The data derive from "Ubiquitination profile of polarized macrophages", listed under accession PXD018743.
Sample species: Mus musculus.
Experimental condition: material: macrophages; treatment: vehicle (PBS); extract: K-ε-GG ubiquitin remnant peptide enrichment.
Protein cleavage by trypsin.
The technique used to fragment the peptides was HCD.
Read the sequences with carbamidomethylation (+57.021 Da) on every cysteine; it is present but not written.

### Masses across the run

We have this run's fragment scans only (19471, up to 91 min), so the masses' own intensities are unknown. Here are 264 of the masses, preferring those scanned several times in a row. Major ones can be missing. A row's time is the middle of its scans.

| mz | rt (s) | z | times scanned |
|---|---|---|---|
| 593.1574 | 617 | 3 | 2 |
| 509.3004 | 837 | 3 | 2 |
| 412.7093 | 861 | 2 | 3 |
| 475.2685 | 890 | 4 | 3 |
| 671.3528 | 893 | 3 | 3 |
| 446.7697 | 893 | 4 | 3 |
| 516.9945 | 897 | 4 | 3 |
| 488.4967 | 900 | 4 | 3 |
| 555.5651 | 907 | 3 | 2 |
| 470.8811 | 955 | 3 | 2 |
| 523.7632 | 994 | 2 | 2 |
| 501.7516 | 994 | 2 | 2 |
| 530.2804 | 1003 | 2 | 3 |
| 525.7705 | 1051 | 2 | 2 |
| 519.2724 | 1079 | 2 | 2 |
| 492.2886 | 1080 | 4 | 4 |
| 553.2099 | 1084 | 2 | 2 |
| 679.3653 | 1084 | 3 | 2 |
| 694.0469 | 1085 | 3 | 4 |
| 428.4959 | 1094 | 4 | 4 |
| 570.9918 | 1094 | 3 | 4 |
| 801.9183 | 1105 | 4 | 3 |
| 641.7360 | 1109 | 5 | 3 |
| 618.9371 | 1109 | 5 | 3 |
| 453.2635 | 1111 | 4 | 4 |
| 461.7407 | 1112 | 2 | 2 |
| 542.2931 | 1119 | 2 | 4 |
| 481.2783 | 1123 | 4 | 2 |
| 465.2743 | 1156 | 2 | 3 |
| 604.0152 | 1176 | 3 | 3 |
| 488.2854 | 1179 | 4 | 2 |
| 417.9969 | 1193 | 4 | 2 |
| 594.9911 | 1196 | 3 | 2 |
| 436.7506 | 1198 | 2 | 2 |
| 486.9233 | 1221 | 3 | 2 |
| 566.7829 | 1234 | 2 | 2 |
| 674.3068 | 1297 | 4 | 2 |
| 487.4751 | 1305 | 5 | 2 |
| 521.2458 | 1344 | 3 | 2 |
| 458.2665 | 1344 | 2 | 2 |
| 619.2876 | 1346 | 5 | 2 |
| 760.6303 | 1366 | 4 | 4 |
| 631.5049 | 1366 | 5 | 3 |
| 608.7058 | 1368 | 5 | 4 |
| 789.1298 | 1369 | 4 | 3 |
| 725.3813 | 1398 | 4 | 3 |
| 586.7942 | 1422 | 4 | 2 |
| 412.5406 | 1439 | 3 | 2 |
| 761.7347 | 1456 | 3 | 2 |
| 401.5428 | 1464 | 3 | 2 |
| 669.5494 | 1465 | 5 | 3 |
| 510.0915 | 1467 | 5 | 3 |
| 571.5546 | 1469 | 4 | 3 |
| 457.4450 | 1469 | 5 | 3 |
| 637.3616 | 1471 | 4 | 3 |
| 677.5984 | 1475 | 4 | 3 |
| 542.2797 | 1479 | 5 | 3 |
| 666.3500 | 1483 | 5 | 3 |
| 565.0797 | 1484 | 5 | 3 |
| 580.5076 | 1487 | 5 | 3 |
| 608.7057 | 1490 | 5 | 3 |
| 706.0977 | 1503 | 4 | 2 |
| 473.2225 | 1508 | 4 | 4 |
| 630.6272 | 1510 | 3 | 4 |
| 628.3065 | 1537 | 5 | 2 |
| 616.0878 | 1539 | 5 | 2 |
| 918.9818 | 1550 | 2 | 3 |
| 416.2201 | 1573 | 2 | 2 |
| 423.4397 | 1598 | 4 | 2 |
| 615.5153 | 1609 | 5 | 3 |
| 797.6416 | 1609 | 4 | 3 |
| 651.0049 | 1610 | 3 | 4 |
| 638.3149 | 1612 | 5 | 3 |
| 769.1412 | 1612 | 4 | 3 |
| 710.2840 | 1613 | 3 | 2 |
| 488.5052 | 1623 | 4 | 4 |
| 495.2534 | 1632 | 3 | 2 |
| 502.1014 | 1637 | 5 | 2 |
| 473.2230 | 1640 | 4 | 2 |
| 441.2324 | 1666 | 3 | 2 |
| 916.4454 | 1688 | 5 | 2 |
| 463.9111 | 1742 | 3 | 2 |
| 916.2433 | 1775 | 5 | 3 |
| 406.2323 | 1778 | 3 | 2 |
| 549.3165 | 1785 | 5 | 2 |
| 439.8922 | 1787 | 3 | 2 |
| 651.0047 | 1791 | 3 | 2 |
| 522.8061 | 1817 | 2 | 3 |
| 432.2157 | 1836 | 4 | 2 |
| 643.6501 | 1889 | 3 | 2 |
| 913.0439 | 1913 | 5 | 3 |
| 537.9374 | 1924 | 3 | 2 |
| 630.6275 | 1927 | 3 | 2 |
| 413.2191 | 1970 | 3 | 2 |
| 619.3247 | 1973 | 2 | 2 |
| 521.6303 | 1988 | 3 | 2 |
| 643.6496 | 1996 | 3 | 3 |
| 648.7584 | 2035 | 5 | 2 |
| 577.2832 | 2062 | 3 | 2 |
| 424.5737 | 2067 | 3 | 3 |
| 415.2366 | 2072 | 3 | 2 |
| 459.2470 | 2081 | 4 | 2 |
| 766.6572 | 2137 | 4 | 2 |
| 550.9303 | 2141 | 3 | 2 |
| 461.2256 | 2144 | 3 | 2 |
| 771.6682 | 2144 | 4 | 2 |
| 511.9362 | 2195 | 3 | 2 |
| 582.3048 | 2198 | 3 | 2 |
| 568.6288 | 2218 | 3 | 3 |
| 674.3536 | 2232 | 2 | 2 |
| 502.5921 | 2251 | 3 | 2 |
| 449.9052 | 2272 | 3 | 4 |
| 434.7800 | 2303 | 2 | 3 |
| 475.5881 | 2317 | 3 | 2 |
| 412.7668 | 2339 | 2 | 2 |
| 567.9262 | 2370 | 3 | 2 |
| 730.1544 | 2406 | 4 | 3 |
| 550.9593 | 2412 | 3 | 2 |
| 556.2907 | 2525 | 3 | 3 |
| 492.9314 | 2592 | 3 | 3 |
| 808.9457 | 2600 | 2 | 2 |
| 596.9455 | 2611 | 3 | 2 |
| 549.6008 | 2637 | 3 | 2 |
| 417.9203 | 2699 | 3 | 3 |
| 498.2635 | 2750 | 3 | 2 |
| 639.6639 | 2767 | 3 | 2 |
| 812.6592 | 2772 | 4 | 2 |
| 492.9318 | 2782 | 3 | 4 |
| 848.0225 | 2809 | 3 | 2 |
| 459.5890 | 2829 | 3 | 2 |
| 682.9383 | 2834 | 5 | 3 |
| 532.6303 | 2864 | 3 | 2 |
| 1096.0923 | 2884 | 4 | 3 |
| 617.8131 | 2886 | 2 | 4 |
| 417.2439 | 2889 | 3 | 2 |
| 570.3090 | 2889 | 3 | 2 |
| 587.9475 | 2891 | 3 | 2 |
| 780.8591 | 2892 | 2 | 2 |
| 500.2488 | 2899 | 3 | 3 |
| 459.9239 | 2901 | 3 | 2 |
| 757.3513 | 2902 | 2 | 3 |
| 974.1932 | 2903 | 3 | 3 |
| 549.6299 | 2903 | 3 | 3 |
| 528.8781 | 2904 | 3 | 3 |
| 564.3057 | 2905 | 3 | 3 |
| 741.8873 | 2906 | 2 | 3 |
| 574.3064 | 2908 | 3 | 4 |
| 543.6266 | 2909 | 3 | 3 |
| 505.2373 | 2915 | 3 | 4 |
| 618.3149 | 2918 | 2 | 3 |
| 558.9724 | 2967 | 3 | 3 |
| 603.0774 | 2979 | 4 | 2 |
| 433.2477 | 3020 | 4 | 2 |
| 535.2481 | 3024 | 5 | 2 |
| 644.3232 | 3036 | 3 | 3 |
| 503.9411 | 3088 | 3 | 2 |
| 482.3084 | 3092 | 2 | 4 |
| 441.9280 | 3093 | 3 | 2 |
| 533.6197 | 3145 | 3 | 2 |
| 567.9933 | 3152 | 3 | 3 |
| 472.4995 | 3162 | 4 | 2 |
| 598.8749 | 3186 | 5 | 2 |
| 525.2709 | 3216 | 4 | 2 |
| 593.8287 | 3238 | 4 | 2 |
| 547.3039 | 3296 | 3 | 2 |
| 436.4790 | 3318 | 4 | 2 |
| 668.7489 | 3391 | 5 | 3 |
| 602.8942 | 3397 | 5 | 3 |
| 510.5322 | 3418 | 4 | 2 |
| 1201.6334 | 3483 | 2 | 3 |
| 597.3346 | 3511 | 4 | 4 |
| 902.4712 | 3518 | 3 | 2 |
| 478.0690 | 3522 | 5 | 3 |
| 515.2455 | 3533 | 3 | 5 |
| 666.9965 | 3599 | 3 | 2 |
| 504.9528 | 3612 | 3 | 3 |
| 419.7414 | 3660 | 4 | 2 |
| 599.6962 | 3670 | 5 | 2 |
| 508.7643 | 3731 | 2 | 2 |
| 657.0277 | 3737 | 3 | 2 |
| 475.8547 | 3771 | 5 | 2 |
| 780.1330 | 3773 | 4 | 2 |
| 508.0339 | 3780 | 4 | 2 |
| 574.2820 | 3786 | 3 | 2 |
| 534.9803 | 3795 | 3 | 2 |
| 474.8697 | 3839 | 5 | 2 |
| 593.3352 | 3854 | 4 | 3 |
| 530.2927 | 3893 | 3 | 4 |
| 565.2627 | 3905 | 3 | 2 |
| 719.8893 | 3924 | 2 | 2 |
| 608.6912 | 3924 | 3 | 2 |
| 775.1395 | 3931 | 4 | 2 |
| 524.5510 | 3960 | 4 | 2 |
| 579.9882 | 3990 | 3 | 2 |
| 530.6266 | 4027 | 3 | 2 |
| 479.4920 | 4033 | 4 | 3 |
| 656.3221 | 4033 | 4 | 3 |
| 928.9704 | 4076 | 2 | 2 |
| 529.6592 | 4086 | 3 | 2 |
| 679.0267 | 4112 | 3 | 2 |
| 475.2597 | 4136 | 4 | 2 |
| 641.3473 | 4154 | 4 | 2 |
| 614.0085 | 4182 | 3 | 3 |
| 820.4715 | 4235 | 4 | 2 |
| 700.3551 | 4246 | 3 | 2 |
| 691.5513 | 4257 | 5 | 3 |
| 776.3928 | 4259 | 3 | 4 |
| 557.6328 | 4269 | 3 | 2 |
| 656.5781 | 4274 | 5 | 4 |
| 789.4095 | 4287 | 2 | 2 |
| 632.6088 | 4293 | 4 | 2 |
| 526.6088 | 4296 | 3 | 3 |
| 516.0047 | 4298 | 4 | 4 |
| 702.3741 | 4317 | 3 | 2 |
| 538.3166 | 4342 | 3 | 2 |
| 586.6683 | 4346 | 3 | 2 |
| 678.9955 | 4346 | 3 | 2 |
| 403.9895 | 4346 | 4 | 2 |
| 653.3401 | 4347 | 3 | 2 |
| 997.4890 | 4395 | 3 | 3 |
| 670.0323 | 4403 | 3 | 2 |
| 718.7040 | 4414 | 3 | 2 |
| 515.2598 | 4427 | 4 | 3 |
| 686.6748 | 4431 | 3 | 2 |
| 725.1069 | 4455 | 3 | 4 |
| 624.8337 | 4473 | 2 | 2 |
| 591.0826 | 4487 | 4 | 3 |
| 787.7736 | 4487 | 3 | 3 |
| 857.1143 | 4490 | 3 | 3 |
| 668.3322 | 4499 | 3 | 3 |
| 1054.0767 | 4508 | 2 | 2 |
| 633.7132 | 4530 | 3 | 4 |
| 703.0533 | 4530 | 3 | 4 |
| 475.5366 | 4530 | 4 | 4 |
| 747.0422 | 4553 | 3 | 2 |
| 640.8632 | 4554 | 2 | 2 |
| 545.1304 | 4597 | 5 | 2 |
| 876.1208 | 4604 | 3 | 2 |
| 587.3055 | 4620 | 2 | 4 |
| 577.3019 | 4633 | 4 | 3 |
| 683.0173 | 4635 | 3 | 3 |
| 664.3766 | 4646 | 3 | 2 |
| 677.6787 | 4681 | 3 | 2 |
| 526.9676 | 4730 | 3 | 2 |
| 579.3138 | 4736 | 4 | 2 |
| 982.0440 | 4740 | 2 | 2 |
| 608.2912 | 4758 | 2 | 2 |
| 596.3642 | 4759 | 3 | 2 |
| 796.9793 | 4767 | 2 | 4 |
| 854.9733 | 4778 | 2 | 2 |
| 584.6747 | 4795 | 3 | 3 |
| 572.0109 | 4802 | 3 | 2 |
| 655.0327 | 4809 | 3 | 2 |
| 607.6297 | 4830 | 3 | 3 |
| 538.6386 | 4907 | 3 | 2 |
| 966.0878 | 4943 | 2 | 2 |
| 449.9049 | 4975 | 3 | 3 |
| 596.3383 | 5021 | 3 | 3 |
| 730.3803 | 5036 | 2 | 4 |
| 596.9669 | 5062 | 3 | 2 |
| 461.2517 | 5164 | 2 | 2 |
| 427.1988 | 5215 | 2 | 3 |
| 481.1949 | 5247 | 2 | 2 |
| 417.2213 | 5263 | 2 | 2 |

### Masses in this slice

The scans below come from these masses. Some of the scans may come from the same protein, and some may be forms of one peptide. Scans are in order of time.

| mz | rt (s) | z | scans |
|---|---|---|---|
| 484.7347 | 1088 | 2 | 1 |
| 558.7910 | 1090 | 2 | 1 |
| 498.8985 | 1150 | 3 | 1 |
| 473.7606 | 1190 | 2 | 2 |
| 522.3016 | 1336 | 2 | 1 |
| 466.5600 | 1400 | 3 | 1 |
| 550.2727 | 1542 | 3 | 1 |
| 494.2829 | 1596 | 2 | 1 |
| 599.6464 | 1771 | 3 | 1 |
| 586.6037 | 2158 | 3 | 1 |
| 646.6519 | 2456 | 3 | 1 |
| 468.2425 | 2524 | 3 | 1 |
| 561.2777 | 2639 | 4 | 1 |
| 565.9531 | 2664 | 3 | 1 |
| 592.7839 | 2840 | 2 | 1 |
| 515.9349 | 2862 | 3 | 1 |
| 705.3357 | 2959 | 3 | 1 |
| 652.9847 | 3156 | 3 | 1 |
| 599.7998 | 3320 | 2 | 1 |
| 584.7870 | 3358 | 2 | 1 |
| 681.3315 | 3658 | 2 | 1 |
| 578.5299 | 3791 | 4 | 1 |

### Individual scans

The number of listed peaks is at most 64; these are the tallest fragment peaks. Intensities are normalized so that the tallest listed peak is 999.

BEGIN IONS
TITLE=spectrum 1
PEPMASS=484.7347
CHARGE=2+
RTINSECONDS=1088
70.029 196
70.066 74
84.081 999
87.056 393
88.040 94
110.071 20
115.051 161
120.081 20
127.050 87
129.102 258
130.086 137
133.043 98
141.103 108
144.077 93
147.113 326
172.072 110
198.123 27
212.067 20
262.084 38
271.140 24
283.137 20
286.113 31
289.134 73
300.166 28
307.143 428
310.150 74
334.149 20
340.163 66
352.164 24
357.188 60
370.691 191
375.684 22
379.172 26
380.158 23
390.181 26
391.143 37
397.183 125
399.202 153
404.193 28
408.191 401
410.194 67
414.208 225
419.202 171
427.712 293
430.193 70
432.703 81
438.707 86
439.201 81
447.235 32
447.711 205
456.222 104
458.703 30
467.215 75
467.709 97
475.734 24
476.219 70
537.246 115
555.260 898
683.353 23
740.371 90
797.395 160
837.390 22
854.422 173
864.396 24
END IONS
Explained peaks:
147.113 y1 +K
307.143 y2 +C
408.191 y3 +T
555.260 y4 +F
797.395 y5 +K[GG]
399.202 y5²⁺
854.422 y6 +G
427.712 y6²⁺
172.072 b2 +NG
414.208 b3 +K[GG]
129.102 y1-H2O
130.086 y1-NH3
289.134 y2-H2O
390.181 y3-H2O
537.246 y4-H2O
837.390 y6-NH3
419.202 y6-NH3²⁺
397.183 b3-NH3
87.056 a1
144.077 a2
475.734 parent-H2O²⁺
476.219 parent-NH3²⁺
262.084 int. TC
300.166 int. GK[GG]
447.235 int. GK[GG]F
84.081 K-NH3 immonium
120.081 F immonium
133.043 C(cam) immonium
Sequence: NGK[GG]FTCK
Probability: 99%
Source protein: Complement C1q subcomponent subunit B (C1qb, P14106)

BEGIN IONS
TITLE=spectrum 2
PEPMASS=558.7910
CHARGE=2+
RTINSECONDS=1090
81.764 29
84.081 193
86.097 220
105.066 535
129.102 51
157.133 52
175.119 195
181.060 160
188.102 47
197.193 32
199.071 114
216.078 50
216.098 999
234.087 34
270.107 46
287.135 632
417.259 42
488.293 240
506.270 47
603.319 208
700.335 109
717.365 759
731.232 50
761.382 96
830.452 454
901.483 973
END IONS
Explained peaks: -
Sequence: no peptide assigned

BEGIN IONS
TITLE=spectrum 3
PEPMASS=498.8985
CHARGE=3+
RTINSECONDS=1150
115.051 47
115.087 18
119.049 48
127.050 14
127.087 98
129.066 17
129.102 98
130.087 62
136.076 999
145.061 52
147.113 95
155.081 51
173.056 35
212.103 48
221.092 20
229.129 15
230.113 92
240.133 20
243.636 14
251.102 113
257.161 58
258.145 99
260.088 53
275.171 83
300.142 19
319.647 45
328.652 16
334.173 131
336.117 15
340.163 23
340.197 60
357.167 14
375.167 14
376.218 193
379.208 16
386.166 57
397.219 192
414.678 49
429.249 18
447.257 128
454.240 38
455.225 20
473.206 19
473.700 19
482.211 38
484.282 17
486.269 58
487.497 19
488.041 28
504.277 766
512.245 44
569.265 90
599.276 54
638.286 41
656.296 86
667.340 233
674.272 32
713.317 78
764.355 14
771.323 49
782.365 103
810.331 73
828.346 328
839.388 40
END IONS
Explained peaks:
147.113 y1 +K
275.171 y2 +Q
376.218 y3 +T
447.257 y4 +A
504.277 y5 +G
667.340 y6 +Y
334.173 y6²⁺
782.365 y7 +D
839.388 y8 +G
155.081 b2 +GP
397.219 b3 +K[GG]
454.240 b4 +G
569.265 b5 +D
656.296 b6 +S
328.652 b6²⁺
713.317 b7 +G
357.167 b7²⁺
828.346 b8 +D
414.678 b8²⁺
129.102 y1-H2O
130.087 y1-NH3
257.161 y2-H2O
258.145 y2-NH3
429.249 y4-H2O
486.269 y5-H2O
243.636 y5-H2O²⁺
764.355 y7-H2O
379.208 b3-H2O
638.286 b6-H2O
319.647 b6-H2O²⁺
810.331 b8-H2O
127.087 a2
127.050 int. SG-H2O
129.066 int. GA
145.061 int. SG
173.056 int. GD
212.103 int. TQ-H2O
221.092 int. YG
230.113 int. TQ
260.088 int. GDS
336.117 int. GDY
340.197 int. PK[GG]
512.245 int. PK[GG]GD
599.276 int. PK[GG]GDS
136.076 Y immonium
Sequence: GPK[GG]GDSGDYGATQK
Probability: 98%
Source protein: Complement C1q subcomponent subunit B (C1qb, P14106)

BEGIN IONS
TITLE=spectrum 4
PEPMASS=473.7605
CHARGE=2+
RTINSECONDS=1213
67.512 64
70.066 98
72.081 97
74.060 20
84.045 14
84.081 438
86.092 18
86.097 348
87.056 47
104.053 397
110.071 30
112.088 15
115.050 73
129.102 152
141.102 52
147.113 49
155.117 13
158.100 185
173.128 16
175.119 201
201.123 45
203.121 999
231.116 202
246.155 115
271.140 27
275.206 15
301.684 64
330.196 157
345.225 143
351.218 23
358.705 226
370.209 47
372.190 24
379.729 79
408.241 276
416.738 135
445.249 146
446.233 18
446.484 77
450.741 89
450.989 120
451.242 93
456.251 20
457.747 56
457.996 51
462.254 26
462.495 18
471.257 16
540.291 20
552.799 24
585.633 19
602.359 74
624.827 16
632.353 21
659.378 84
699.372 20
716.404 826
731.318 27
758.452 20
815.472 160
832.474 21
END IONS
Explained peaks:
175.119 y1 +R
246.155 y2 +A
345.225 y3 +V
716.404 y5 +K[GG]E
358.705 y5²⁺
815.472 y6 +V
408.241 y6²⁺
231.116 b2 +MV
456.251 y4-H2O
699.372 y5-NH3
203.121 a2
372.190 int. K[GG]E
471.257 int. VK[GG]E
72.081 V immonium
84.045 E-H2O immonium
104.053 M immonium
112.088 R-NH3 immonium
Sequence: MVK[GG]EVAR
Probability: 95%
Source protein: AMP deaminase 3 (Ampd3, O08739)

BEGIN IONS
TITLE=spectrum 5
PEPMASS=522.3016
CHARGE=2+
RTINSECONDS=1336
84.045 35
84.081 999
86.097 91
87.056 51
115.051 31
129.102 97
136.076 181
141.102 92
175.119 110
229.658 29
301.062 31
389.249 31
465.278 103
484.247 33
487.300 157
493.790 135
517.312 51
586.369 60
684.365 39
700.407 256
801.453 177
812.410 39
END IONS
Explained peaks:
175.119 y1 +R
487.300 y4 +AQI
586.369 y5 +V
700.407 y6 +N
801.453 y7 +T
84.045 Q-NH3 immonium
86.097 L/I immonium
87.056 N immonium
Sequence: K[GG]TNVAQIR
Probability: 99%
Source protein: AMP deaminase 3 (Ampd3, O08739)

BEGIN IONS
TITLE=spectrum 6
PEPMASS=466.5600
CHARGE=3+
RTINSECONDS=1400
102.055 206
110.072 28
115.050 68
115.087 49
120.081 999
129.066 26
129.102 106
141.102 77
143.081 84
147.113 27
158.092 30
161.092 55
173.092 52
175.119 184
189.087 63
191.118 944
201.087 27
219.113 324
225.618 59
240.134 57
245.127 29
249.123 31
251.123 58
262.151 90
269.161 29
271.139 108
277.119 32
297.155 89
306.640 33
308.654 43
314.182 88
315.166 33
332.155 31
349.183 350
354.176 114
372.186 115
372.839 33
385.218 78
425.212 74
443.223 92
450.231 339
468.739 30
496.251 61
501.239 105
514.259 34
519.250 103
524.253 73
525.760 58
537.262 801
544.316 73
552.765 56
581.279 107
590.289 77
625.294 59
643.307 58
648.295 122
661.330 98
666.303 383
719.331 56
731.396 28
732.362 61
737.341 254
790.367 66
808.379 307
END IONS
Explained peaks:
175.119 y1 +R
262.151 y2 +S
349.183 y3 +S
450.231 y4 +T
225.618 y4²⁺
537.262 y5 +S
666.303 y6 +E
737.341 y7 +A
808.379 y8 +A
525.760 y9²⁺ +K[GG]
219.113 b2 +AF
590.289 b4 +EK[GG]
661.330 b5 +A
732.362 b6 +A
158.092 y1-NH3
245.127 y2-NH3
332.155 y3-NH3
519.250 y5-H2O
648.295 y6-H2O
719.331 y7-H2O
790.367 y8-H2O
581.279 y10-H2O²⁺
191.118 a2
115.087 int. AA-CO
143.081 int. AA
161.092 int. ST-CO
173.092 int. AE-CO
189.087 int. ST
201.087 int. AE
249.123 int. FE-CO
277.119 int. FE
314.182 int. K[GG]A
354.176 int. EK[GG]-H2O
372.186 int. EK[GG]
385.218 int. K[GG]AA
425.212 int. EK[GG]A-H2O
443.223 int. EK[GG]A
514.259 int. EK[GG]AA
102.055 E immonium
120.081 F immonium
Sequence: AFEK[GG]AAESTSSR
Probability: 99%
Source protein: Cell division control protein 45 homolog (Cdc45, Q9Z1X9)

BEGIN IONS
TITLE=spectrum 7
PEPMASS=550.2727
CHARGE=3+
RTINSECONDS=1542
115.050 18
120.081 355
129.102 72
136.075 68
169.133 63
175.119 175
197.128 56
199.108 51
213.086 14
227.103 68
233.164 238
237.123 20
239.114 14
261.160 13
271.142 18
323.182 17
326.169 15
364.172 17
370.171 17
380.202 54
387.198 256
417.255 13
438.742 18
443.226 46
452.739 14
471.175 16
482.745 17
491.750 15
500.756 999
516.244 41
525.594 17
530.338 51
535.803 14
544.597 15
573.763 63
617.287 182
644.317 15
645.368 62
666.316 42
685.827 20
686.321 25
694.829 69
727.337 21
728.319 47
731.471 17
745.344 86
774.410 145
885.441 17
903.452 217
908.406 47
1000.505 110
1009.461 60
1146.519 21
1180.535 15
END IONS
Explained peaks:
175.119 y1 +R
387.198 y3 +PD
516.244 y4 +E
617.287 y5 +T
745.344 y6 +Q
908.406 y7 +Y
1009.461 y8 +T
1146.519 y9 +H
573.763 y9²⁺
694.829 y10²⁺ +K[GG]
261.160 b2 +FI
452.739 b6²⁺
370.171 y3-NH3
727.337 y6-H2O
728.319 y6-NH3
364.172 y6-H2O²⁺
685.827 y10-H2O²⁺
686.321 y10-NH3²⁺
233.164 a2
544.597 parent-NH3³⁺
199.108 int. EP-CO
213.086 int. PD
227.103 int. EP
239.114 int. HT
380.202 int. K[GG]H
644.317 int. K[GG]HTY
120.081 F immonium
136.075 Y immonium
Sequence: FIK[GG]HTYQTEPDR
Probability: 99%
Source protein: AMP deaminase 3 (Ampd3, O08739)

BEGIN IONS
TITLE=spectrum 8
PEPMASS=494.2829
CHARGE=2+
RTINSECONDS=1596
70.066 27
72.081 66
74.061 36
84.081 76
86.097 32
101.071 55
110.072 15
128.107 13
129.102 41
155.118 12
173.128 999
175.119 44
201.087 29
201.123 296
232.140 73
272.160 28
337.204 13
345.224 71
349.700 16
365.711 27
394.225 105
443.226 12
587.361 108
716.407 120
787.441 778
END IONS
Explained peaks:
175.119 y1 +R
232.140 y2 +G
345.224 y3 +L
587.361 y4 +K[GG]
716.407 y5 +E
787.441 y6 +A
394.225 y6²⁺
201.123 b2 +TV
272.160 b3 +A
349.700 y5-H2O²⁺
74.061 a1
173.128 a2
201.087 int. AE
443.226 int. AEK[GG]
72.081 V immonium
86.097 L/I immonium
Sequence: TVAEK[GG]LGR
Probability: 99%
Source protein: AMP deaminase 3 (Ampd3, O08739)

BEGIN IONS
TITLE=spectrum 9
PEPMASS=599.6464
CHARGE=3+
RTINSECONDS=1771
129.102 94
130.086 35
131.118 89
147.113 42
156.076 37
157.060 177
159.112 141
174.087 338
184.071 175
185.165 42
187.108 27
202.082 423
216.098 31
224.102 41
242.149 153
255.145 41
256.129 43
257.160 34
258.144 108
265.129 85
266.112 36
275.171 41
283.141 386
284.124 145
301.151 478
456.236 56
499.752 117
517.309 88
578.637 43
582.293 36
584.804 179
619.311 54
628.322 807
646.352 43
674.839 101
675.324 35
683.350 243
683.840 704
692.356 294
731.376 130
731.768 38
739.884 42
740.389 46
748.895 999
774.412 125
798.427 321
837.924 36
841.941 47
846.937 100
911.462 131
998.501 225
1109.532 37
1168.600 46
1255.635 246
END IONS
Explained peaks:
147.113 y1 +K
275.171 y2 +Q
517.309 y3 +K[GG]
646.352 y4 +E
774.412 y5 +Q
911.462 y6 +H
456.236 y6²⁺
998.501 y7 +S
499.752 y7²⁺
1168.600 y9 +GL
584.804 y9²⁺
1255.635 y10 +S
628.322 y10²⁺
692.356 y11²⁺ +Q
748.895 y12²⁺ +L
798.427 y13²⁺ +V
841.941 y14²⁺ +S
202.082 b2 +NS
301.151 b3 +V
129.102 y1-H2O
130.086 y1-NH3
257.160 y2-H2O
258.144 y2-NH3
619.311 y10-H2O²⁺
683.350 y11-H2O²⁺
683.840 y11-NH3²⁺
739.884 y12-H2O²⁺
740.389 y12-NH3²⁺
184.071 b2-H2O
283.141 b3-H2O
284.124 b3-NH3
174.087 a2
159.112 int. SV-CO
187.108 int. SV
216.098 int. QS
242.149 int. LQ
Sequence: NSVLQSGLSHQEK[GG]QK
Probability: 99%
Source protein: AMP deaminase 3 (Ampd3, O08739)

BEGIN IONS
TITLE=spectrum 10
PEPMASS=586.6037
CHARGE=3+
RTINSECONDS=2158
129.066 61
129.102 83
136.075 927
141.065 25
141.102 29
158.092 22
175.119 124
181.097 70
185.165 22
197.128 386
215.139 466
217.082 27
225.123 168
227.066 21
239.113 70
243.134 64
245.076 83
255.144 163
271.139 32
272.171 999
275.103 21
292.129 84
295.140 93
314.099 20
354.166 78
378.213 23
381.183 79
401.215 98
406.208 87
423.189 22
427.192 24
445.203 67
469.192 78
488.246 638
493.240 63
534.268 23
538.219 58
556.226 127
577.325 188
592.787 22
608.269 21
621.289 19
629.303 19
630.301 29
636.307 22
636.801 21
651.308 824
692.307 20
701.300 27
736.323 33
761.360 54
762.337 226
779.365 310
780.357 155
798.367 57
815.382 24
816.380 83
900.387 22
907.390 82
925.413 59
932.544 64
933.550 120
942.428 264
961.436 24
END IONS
Explained peaks:
175.119 y1 +R
272.171 y2 +P
401.215 y3 +E
488.246 y4 +S
651.308 y5 +Y
779.365 y6 +Q
942.428 y7 +Y
592.787 y8²⁺ +K[GG]
636.307 y9²⁺ +S
243.134 b2 +EL
816.380 b6
158.092 y1-NH3
255.144 y2-NH3
761.360 y6-H2O
762.337 y6-NH3
381.183 y6-H2O²⁺
925.413 y7-NH3
225.123 b2-H2O
354.166 b3-H2O
469.192 b4-H2O
556.226 b5-H2O
798.367 b6-H2O
961.436 b7-H2O
215.139 a2
217.082 int. SE
227.066 int. ED-H2O
245.076 int. ED
292.129 int. YQ
378.213 int. K[GG]Y-CO
406.208 int. K[GG]Y
427.192 int. DSK[GG]-H2O
445.203 int. DSK[GG]
493.240 int. SK[GG]Y
534.268 int. K[GG]YQ
608.269 int. DSK[GG]Y
136.075 Y immonium
Sequence: ELEDSK[GG]YQYSEPR
Probability: 99%
Source protein: AMP deaminase 3 (Ampd3, O08739)

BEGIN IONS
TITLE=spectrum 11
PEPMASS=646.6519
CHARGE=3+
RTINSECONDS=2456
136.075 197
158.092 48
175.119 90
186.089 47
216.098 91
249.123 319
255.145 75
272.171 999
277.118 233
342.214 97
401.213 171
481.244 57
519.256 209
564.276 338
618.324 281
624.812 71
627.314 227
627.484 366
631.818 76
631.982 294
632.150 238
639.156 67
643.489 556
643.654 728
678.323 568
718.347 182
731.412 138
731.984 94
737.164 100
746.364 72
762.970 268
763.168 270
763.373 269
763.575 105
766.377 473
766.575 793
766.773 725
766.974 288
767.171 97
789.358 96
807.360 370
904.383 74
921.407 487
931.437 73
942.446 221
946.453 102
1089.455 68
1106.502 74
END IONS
Explained peaks:
175.119 y1 +R
272.171 y2 +P
401.213 y3 +E
564.276 y4 +Y
678.323 y5 +N
807.360 y6 +E
921.407 y7 +N
277.118 b2 +FE
519.256 b3 +K[GG]
618.324 b4 +V
731.412 b5 +I
158.092 y1-NH3
255.145 y2-NH3
789.358 y6-H2O
904.383 y7-NH3
1089.455 y9-NH3
249.123 a2
186.089 int. NA
216.098 int. TN
342.214 int. K[GG]V
136.075 Y immonium
Sequence: FEK[GG]VITNANENYEPR
Probability: 99%
Source protein: Complement C1q subcomponent subunit B (C1qb, P14106)

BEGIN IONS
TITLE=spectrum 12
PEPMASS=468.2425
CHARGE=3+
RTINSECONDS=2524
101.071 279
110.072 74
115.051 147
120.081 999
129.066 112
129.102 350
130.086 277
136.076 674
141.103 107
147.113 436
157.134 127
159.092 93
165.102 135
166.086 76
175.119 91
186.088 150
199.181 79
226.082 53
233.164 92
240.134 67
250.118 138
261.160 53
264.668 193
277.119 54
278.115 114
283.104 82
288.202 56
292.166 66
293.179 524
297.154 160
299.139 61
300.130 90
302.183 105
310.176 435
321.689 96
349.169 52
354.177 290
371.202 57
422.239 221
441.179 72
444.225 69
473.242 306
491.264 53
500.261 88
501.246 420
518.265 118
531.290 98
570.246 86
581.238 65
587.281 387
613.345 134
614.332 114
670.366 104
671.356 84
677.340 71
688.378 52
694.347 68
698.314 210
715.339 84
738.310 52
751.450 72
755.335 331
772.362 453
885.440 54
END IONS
Explained peaks:
147.113 y1 +K
310.176 y2 +Y
473.242 y3 +Y
587.281 y4 +N
715.339 y5 +Q
772.362 y6 +G
885.440 y7 +L
371.202 b2 +QK[GG]
518.265 b3 +F
688.378 b5 +LG
129.102 y1-H2O
130.086 y1-NH3
292.166 y2-H2O
698.314 y5-NH3
755.335 y6-NH3
354.177 b2-NH3
500.261 b3-H2O
501.246 b3-NH3
613.345 b4-H2O
614.332 b4-NH3
670.366 b5-H2O
671.356 b5-NH3
101.071 a1
186.088 int. GQ
233.164 int. FL-CO
250.118 int. NY-CO
261.160 int. FL
278.115 int. NY
300.130 int. GQN
441.179 int. NYY
120.081 F immonium
136.076 Y immonium
Sequence: QK[GG]FLGQNYYK
Probability: 99%
Source protein: AMP deaminase 3 (Ampd3, O08739)

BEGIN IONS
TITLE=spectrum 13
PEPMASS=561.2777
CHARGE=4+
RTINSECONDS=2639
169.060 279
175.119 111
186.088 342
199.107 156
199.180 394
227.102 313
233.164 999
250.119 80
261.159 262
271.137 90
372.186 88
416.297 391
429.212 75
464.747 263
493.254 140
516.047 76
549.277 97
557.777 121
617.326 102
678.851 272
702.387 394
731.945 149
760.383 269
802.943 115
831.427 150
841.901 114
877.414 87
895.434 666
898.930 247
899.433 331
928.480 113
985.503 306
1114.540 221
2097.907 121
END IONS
Explained peaks:
416.297 y3 +IRK
702.387 y6 +GND
831.427 y7 +E
928.480 y8 +P
464.747 y8²⁺
985.503 y9 +G
493.254 y9²⁺
1114.540 y10 +E
557.777 y10²⁺
372.186 y10³⁺
678.851 y11²⁺ +K[GG]
760.383 y12²⁺ +Y
841.901 y13²⁺ +Y
898.930 y14²⁺ +N
261.159 b2 +FL
429.212 b4-NH3
233.164 a2
186.088 int. GQ
199.107 int. PE-CO
227.102 int. PE
899.433 y14²⁺ 13C
Sequence: FLGQNYYK[GG]EGPEGNDIRK
Probability: 99%
Source protein: AMP deaminase 3 (Ampd3, O08739)

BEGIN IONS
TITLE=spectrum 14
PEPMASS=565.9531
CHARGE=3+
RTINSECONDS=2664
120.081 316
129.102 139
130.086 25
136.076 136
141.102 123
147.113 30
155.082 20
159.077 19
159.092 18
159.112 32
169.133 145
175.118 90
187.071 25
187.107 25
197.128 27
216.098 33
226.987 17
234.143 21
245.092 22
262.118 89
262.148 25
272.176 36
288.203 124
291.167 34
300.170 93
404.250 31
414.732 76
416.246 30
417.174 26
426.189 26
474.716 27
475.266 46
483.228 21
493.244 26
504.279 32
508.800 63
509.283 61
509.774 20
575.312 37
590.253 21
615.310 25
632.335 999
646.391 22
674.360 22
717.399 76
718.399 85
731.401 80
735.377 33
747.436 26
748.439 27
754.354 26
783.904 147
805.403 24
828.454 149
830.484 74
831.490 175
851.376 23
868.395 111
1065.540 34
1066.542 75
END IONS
Explained peaks:
175.118 y1 +R
288.203 y2 +L
504.279 y4 +SE
575.312 y5 +A
632.335 y6 +G
731.401 y7 +V
828.454 y8 +P
414.732 y8²⁺
674.360 y11²⁺ +K[GG]YN
262.118 b2 +FN
754.354 b5 +SK[GG]Y
868.395 b6 +N
483.228 b7²⁺ +P
615.310 y6-NH3
245.092 b2-NH3
851.376 b6-NH3
426.189 b6-NH3²⁺
474.716 b7-NH3²⁺
159.077 int. AS
169.133 int. PV-CO
197.128 int. PV
216.098 int. GAS
493.244 int. SK[GG]Y
120.081 F immonium
136.076 Y immonium
Sequence: FNSK[GG]YNPVGASELR
Probability: 99%
Source protein: AMP deaminase 3 (Ampd3, O08739)

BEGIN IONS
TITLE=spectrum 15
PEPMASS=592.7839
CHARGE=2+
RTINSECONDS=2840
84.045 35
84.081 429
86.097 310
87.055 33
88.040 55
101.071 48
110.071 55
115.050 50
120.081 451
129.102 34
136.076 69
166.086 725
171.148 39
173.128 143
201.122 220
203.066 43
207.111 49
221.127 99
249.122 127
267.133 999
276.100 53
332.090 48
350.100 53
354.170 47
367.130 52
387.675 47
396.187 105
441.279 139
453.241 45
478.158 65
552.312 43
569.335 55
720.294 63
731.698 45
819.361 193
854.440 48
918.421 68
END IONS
Explained peaks:
166.086 y1 +F
267.133 y2 +T
203.066 b2 +DS
350.100 b3 +M[Oxidation]
478.158 b4 +Q
720.294 b5 +K[GG]
819.361 b6 +V
918.421 b7 +V
249.122 y2-H2O
332.090 b3-H2O
88.040 a1
173.128 int. VT-CO
201.122 int. VT
276.100 int. M[Oxidation]Q
441.279 int. K[GG]VV
569.335 int. QK[GG]VV
84.045 Q-NH3 immonium
101.071 Q immonium
120.081 F immonium
Sequence: DSM[Oxidation]QK[GG]VVTF
Probability: 99%
Source protein: Complement C1q subcomponent subunit B (C1qb, P14106)

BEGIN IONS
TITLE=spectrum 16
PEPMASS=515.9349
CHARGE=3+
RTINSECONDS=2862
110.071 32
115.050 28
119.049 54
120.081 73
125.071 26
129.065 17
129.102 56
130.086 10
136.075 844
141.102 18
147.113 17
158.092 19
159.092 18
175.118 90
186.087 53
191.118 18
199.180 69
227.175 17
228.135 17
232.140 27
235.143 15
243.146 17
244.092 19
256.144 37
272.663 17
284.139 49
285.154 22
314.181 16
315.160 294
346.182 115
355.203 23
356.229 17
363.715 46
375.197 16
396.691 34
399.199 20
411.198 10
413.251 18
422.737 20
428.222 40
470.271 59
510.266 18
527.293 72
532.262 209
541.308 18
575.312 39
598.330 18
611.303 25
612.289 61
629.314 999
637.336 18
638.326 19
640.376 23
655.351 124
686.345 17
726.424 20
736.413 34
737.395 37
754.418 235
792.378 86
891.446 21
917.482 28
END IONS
Explained peaks:
175.118 y1 +R
346.182 y3 +GN
532.262 y4 +W
629.314 y5 +P
315.160 y5²⁺
792.378 y6 +Y
396.691 y6²⁺
891.446 y7 +V
115.050 b2 +GG
228.135 b3 +L
470.271 b4 +K[GG]
527.293 b5 +G
655.351 b6 +Q
754.418 b7 +V
917.482 b8 +Y
686.345 b12²⁺
158.092 y1-NH3
612.289 y5-NH3
637.336 b6-H2O
638.326 b6-NH3
736.413 b7-H2O
737.395 b7-NH3
726.424 a7
186.087 int. GQ
256.144 int. PW-CO
284.139 int. PW
285.154 int. GQV
356.229 int. LK[GG]
413.251 int. GLK[GG]
428.222 int. K[GG]GQ
541.308 int. LK[GG]GQ
136.075 Y immonium
159.092 W immonium
Sequence: GGLK[GG]GQVYPWGNR
Probability: 99%
Source protein: Inactive C-alpha-formylglycine-generating enzyme 2 (Sumf2, Q8BPG6)

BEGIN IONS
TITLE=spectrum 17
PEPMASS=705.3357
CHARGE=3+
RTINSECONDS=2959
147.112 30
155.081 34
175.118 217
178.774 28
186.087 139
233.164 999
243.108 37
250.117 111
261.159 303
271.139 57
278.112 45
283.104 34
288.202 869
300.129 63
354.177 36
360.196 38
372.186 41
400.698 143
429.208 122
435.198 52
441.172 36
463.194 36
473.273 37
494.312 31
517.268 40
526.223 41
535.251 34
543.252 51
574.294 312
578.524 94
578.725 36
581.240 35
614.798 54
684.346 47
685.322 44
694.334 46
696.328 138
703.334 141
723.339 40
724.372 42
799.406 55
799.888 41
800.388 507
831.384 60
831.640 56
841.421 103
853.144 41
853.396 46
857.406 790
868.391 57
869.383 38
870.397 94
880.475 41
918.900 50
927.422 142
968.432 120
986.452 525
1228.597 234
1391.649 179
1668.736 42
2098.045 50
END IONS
Against scan 13, this peptide measures about 128.10 Da lighter. Recurring here: that scan's b2. Moved by the same mass, divided by the ion's charge: scan 13's y3 to 288.202 (y2 here), y6 to 574.294 (y5 here), y7 to 703.334 (y6 here), y8 to 800.388 (y7 here), y8²⁺ to 400.698 (y7²⁺ here).
Explained peaks:
175.118 y1 +R
288.202 y2 +I
517.268 y4 +ND
574.294 y5 +G
703.334 y6 +E
800.388 y7 +P
400.698 y7²⁺
857.406 y8 +G
429.208 y8²⁺
986.452 y9 +E
1228.597 y10 +K[GG]
614.798 y10²⁺
1391.649 y11 +Y
696.328 y11²⁺
927.422 y15²⁺
261.159 b2 +FL
723.339 b6
685.322 y6-H2O
968.432 y9-H2O
918.900 y15-NH3²⁺
543.252 b5-NH3
868.391 b7-H2O
869.383 b7-NH3
233.164 a2
155.081 int. GP
186.087 int. GQ
243.108 int. QN
250.117 int. NY-CO
278.112 int. NY
300.129 int. GQN
354.177 int. K[GG]E-H2O
372.186 int. K[GG]E
441.172 int. NYY
463.194 int. GQNY
535.251 int. YK[GG]E
Sequence: FLGQNYYK[GG]EGPEGNDIR
Probability: 99%
Source protein: AMP deaminase 3 (Ampd3, O08739)

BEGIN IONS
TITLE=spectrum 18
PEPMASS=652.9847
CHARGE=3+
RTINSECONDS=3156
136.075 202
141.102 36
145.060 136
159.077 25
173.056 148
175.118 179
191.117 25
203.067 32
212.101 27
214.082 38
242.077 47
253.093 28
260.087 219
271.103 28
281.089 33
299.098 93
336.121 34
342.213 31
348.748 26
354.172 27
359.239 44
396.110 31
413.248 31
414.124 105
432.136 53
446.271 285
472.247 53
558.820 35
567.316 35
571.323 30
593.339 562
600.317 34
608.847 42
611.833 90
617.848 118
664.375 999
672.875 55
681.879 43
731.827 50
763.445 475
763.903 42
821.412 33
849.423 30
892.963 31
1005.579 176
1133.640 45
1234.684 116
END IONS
Explained peaks:
175.118 y1 +R
359.239 y3 +AL
446.271 y4 +S
593.339 y5 +F
664.375 y6 +A
763.445 y7 +V
1005.579 y8 +K[GG]
1133.640 y9 +Q
1234.684 y10 +T
617.848 y10²⁺
681.879 y12²⁺ +GA
173.056 b2 +GD
260.087 b3 +S
432.136 b5 +GD
342.213 y3-NH3
608.847 y10-H2O²⁺
672.875 y12-H2O²⁺
242.077 b3-H2O
299.098 b4-H2O
414.124 b5-H2O
145.060 a2
159.077 int. SA
203.067 int. DS
336.121 int. GDY
413.248 int. K[GG]VA
472.247 int. TQK[GG]
571.323 int. TQK[GG]V
136.075 Y immonium
Sequence: GDSGDYGATQK[GG]VAFSALR
Probability: 99%
Source protein: Complement C1q subcomponent subunit B (C1qb, P14106)

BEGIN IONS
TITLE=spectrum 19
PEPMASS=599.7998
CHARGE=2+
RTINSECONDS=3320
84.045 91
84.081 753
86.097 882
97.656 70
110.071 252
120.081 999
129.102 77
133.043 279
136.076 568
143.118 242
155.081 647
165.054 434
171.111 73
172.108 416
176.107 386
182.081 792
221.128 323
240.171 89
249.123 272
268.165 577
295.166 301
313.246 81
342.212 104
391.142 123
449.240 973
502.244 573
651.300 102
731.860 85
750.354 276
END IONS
Explained peaks:
182.081 y1 +Y
295.166 y2 +L
449.240 y4 +PG
249.123 b2 +FT
651.300 b4 +CK[GG]
750.354 b5 +V
391.142 b3-H2O
221.128 a2
143.118 int. GL-CO
155.081 int. PG
171.111 int. GL
268.165 int. PGL
342.212 int. K[GG]V
502.244 int. CK[GG]V
86.097 L/I immonium
120.081 F immonium
133.043 C(cam) immonium
136.076 Y immonium
Sequence: FTCK[GG]VPGLY
Probability: 99%
Source protein: Complement C1q subcomponent subunit B (C1qb, P14106)

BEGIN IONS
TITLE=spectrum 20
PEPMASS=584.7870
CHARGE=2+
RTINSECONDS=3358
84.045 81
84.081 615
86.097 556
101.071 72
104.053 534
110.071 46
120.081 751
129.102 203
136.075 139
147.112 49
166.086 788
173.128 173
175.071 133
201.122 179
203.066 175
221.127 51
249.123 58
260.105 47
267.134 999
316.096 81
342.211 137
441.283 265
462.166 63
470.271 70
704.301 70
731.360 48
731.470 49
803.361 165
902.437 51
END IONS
Relative to scan 15, the neutral mass is about 15.99 Da lighter. Recurring here: scan 15's b2, y1 and y2. Shifted by that mass: scan 15's b4 to 462.166, b5 to 704.301, b7 to 902.437.
Explained peaks:
166.086 y1 +F
267.134 y2 +T
203.066 b2 +DS
462.166 b4 +MQ
704.301 b5 +K[GG]
902.437 b7 +VV
249.123 y2-H2O
316.096 b3-H2O
175.071 a2
173.128 int. VT-CO
201.122 int. VT
260.105 int. MQ
342.211 int. K[GG]V
441.283 int. K[GG]VV
470.271 int. QK[GG]V
84.045 Q-NH3 immonium
101.071 Q immonium
104.053 M immonium
120.081 F immonium
Sequence: DSMQK[GG]VVTF
Probability: 99%
Source protein: Complement C1q subcomponent subunit B (C1qb, P14106)

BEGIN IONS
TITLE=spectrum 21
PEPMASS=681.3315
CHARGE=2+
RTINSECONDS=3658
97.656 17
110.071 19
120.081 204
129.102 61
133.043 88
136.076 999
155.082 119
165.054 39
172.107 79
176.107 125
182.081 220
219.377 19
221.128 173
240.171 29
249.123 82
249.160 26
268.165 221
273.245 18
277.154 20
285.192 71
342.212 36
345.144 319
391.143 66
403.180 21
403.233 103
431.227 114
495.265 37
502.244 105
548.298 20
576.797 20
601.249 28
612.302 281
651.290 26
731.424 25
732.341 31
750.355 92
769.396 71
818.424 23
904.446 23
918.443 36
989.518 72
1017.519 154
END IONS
Relative to scan 19, this peptide measures about 163.06 Da heavier. Recurring here: that scan's b2, b4, b5 and y1. Moved by the same mass: that scan's y4 to 612.302 (y5 here).
Explained peaks:
182.081 y1 +Y
345.144 y2 +Y
612.302 y5 +PGL
249.123 b2 +FT
651.290 b4 +CK[GG]
750.355 b5 +V
1017.519 b8 +PGL
391.143 b3-H2O
221.128 a2
989.518 a8
155.082 int. PG
249.160 int. LY-CO
268.165 int. PGL
277.154 int. LY
342.212 int. K[GG]V
431.227 int. PGLY
502.244 int. CK[GG]V
120.081 F immonium
133.043 C(cam) immonium
136.076 Y immonium
Sequence: FTCK[GG]VPGLYY
Probability: 99%
Source protein: Complement C1q subcomponent subunit B (C1qb, P14106)

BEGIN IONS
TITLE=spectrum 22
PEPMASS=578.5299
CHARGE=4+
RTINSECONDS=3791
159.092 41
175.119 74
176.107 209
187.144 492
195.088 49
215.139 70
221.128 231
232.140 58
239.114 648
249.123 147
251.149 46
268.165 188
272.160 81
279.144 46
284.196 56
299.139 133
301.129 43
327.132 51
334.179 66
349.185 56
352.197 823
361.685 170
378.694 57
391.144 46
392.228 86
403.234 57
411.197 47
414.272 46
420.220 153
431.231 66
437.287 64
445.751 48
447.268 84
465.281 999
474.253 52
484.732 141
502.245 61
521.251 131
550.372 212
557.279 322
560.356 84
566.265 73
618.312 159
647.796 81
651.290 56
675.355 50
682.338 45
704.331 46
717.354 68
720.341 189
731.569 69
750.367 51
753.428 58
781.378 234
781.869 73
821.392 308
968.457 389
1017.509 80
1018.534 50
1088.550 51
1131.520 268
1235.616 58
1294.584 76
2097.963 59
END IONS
Compared with scan 21, this peptide measures about 949.44 Da heavier. Recurring here: scan 21's b2, b4, b5 and b8. Moved by the same mass: scan 21's y1 to 1131.520 (y9 here), y2 to 1294.584 (y10 here).
Explained peaks:
175.119 y1 +R
349.185 y3 +SS
420.220 y4 +A
557.279 y5 +H
279.144 y5²⁺
720.341 y6 +Y
821.392 y7 +T
411.197 y7²⁺
968.457 y8 +F
484.732 y8²⁺
1131.520 y9 +Y
566.265 y9²⁺
1294.584 y10 +Y
647.796 y10²⁺
704.331 y11²⁺ +L
781.378 y13²⁺ +PG
521.251 y13³⁺
249.123 b2 +FT
651.290 b4 +CK[GG]
750.367 b5 +V
1017.509 b8 +PGL
391.144 b3-H2O
221.128 a2
268.165 int. PGL
431.231 int. PGLY
502.245 int. CK[GG]V
Sequence: FTCK[GG]VPGLYYFTYHASSR
Probability: 99%
Source protein: Complement C1q subcomponent subunit B (C1qb, P14106)

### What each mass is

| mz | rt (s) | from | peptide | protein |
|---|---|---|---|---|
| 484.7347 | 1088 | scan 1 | NGK[GG]FTCK | C1qb |
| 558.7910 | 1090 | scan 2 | unknown | - |
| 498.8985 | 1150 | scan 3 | GPK[GG]GDSGDYGATQK | C1qb |
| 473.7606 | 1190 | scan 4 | MVK[GG]EVAR | Ampd3 |
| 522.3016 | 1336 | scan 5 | K[GG]TNVAQIR | Ampd3 |
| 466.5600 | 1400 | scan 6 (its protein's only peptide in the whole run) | AFEK[GG]AAESTSSR | Cdc45 (rests on one peptide) |
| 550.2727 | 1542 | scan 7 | FIK[GG]HTYQTEPDR | Ampd3 |
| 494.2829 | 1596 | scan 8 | TVAEK[GG]LGR | Ampd3 |
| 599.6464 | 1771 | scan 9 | NSVLQSGLSHQEK[GG]QK | Ampd3 |
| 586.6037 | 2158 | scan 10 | ELEDSK[GG]YQYSEPR | Ampd3 |
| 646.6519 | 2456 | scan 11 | FEK[GG]VITNANENYEPR | C1qb |
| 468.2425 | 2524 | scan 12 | QK[GG]FLGQNYYK | Ampd3 |
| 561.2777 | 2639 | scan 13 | FLGQNYYK[GG]EGPEGNDIRK | Ampd3 |
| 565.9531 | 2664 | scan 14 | FNSK[GG]YNPVGASELR | Ampd3 |
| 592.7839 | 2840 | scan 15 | DSM[Oxidation]QK[GG]VVTF | C1qb |
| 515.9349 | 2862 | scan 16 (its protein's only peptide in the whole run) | GGLK[GG]GQVYPWGNR | Sumf2 (rests on one peptide) |
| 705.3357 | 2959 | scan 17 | FLGQNYYK[GG]EGPEGNDIR | Ampd3 |
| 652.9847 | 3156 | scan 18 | GDSGDYGATQK[GG]VAFSALR | C1qb |
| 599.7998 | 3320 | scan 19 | FTCK[GG]VPGLY | C1qb |
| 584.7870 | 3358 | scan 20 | DSMQK[GG]VVTF | C1qb |
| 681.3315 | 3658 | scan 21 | FTCK[GG]VPGLYY | C1qb |
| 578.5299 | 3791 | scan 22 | FTCK[GG]VPGLYYFTYHASSR | C1qb |

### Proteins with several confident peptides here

- Scans 1, 3, 11, 15, 18, 19, 20, 21 and 22: 8 peptides of Complement C1q subcomponent subunit B (C1qb, P14106). These scans cover residues 106-126, 140-175 and 189-197 of its 253 residues.
- Scans 4, 5, 7, 8, 9, 10, 12, 13, 14 and 17: 10 peptides of AMP deaminase 3 (Ampd3, O08739). These scans cover residues 331-350, 388-401, 419-438 and 698-737 of its 766 residues.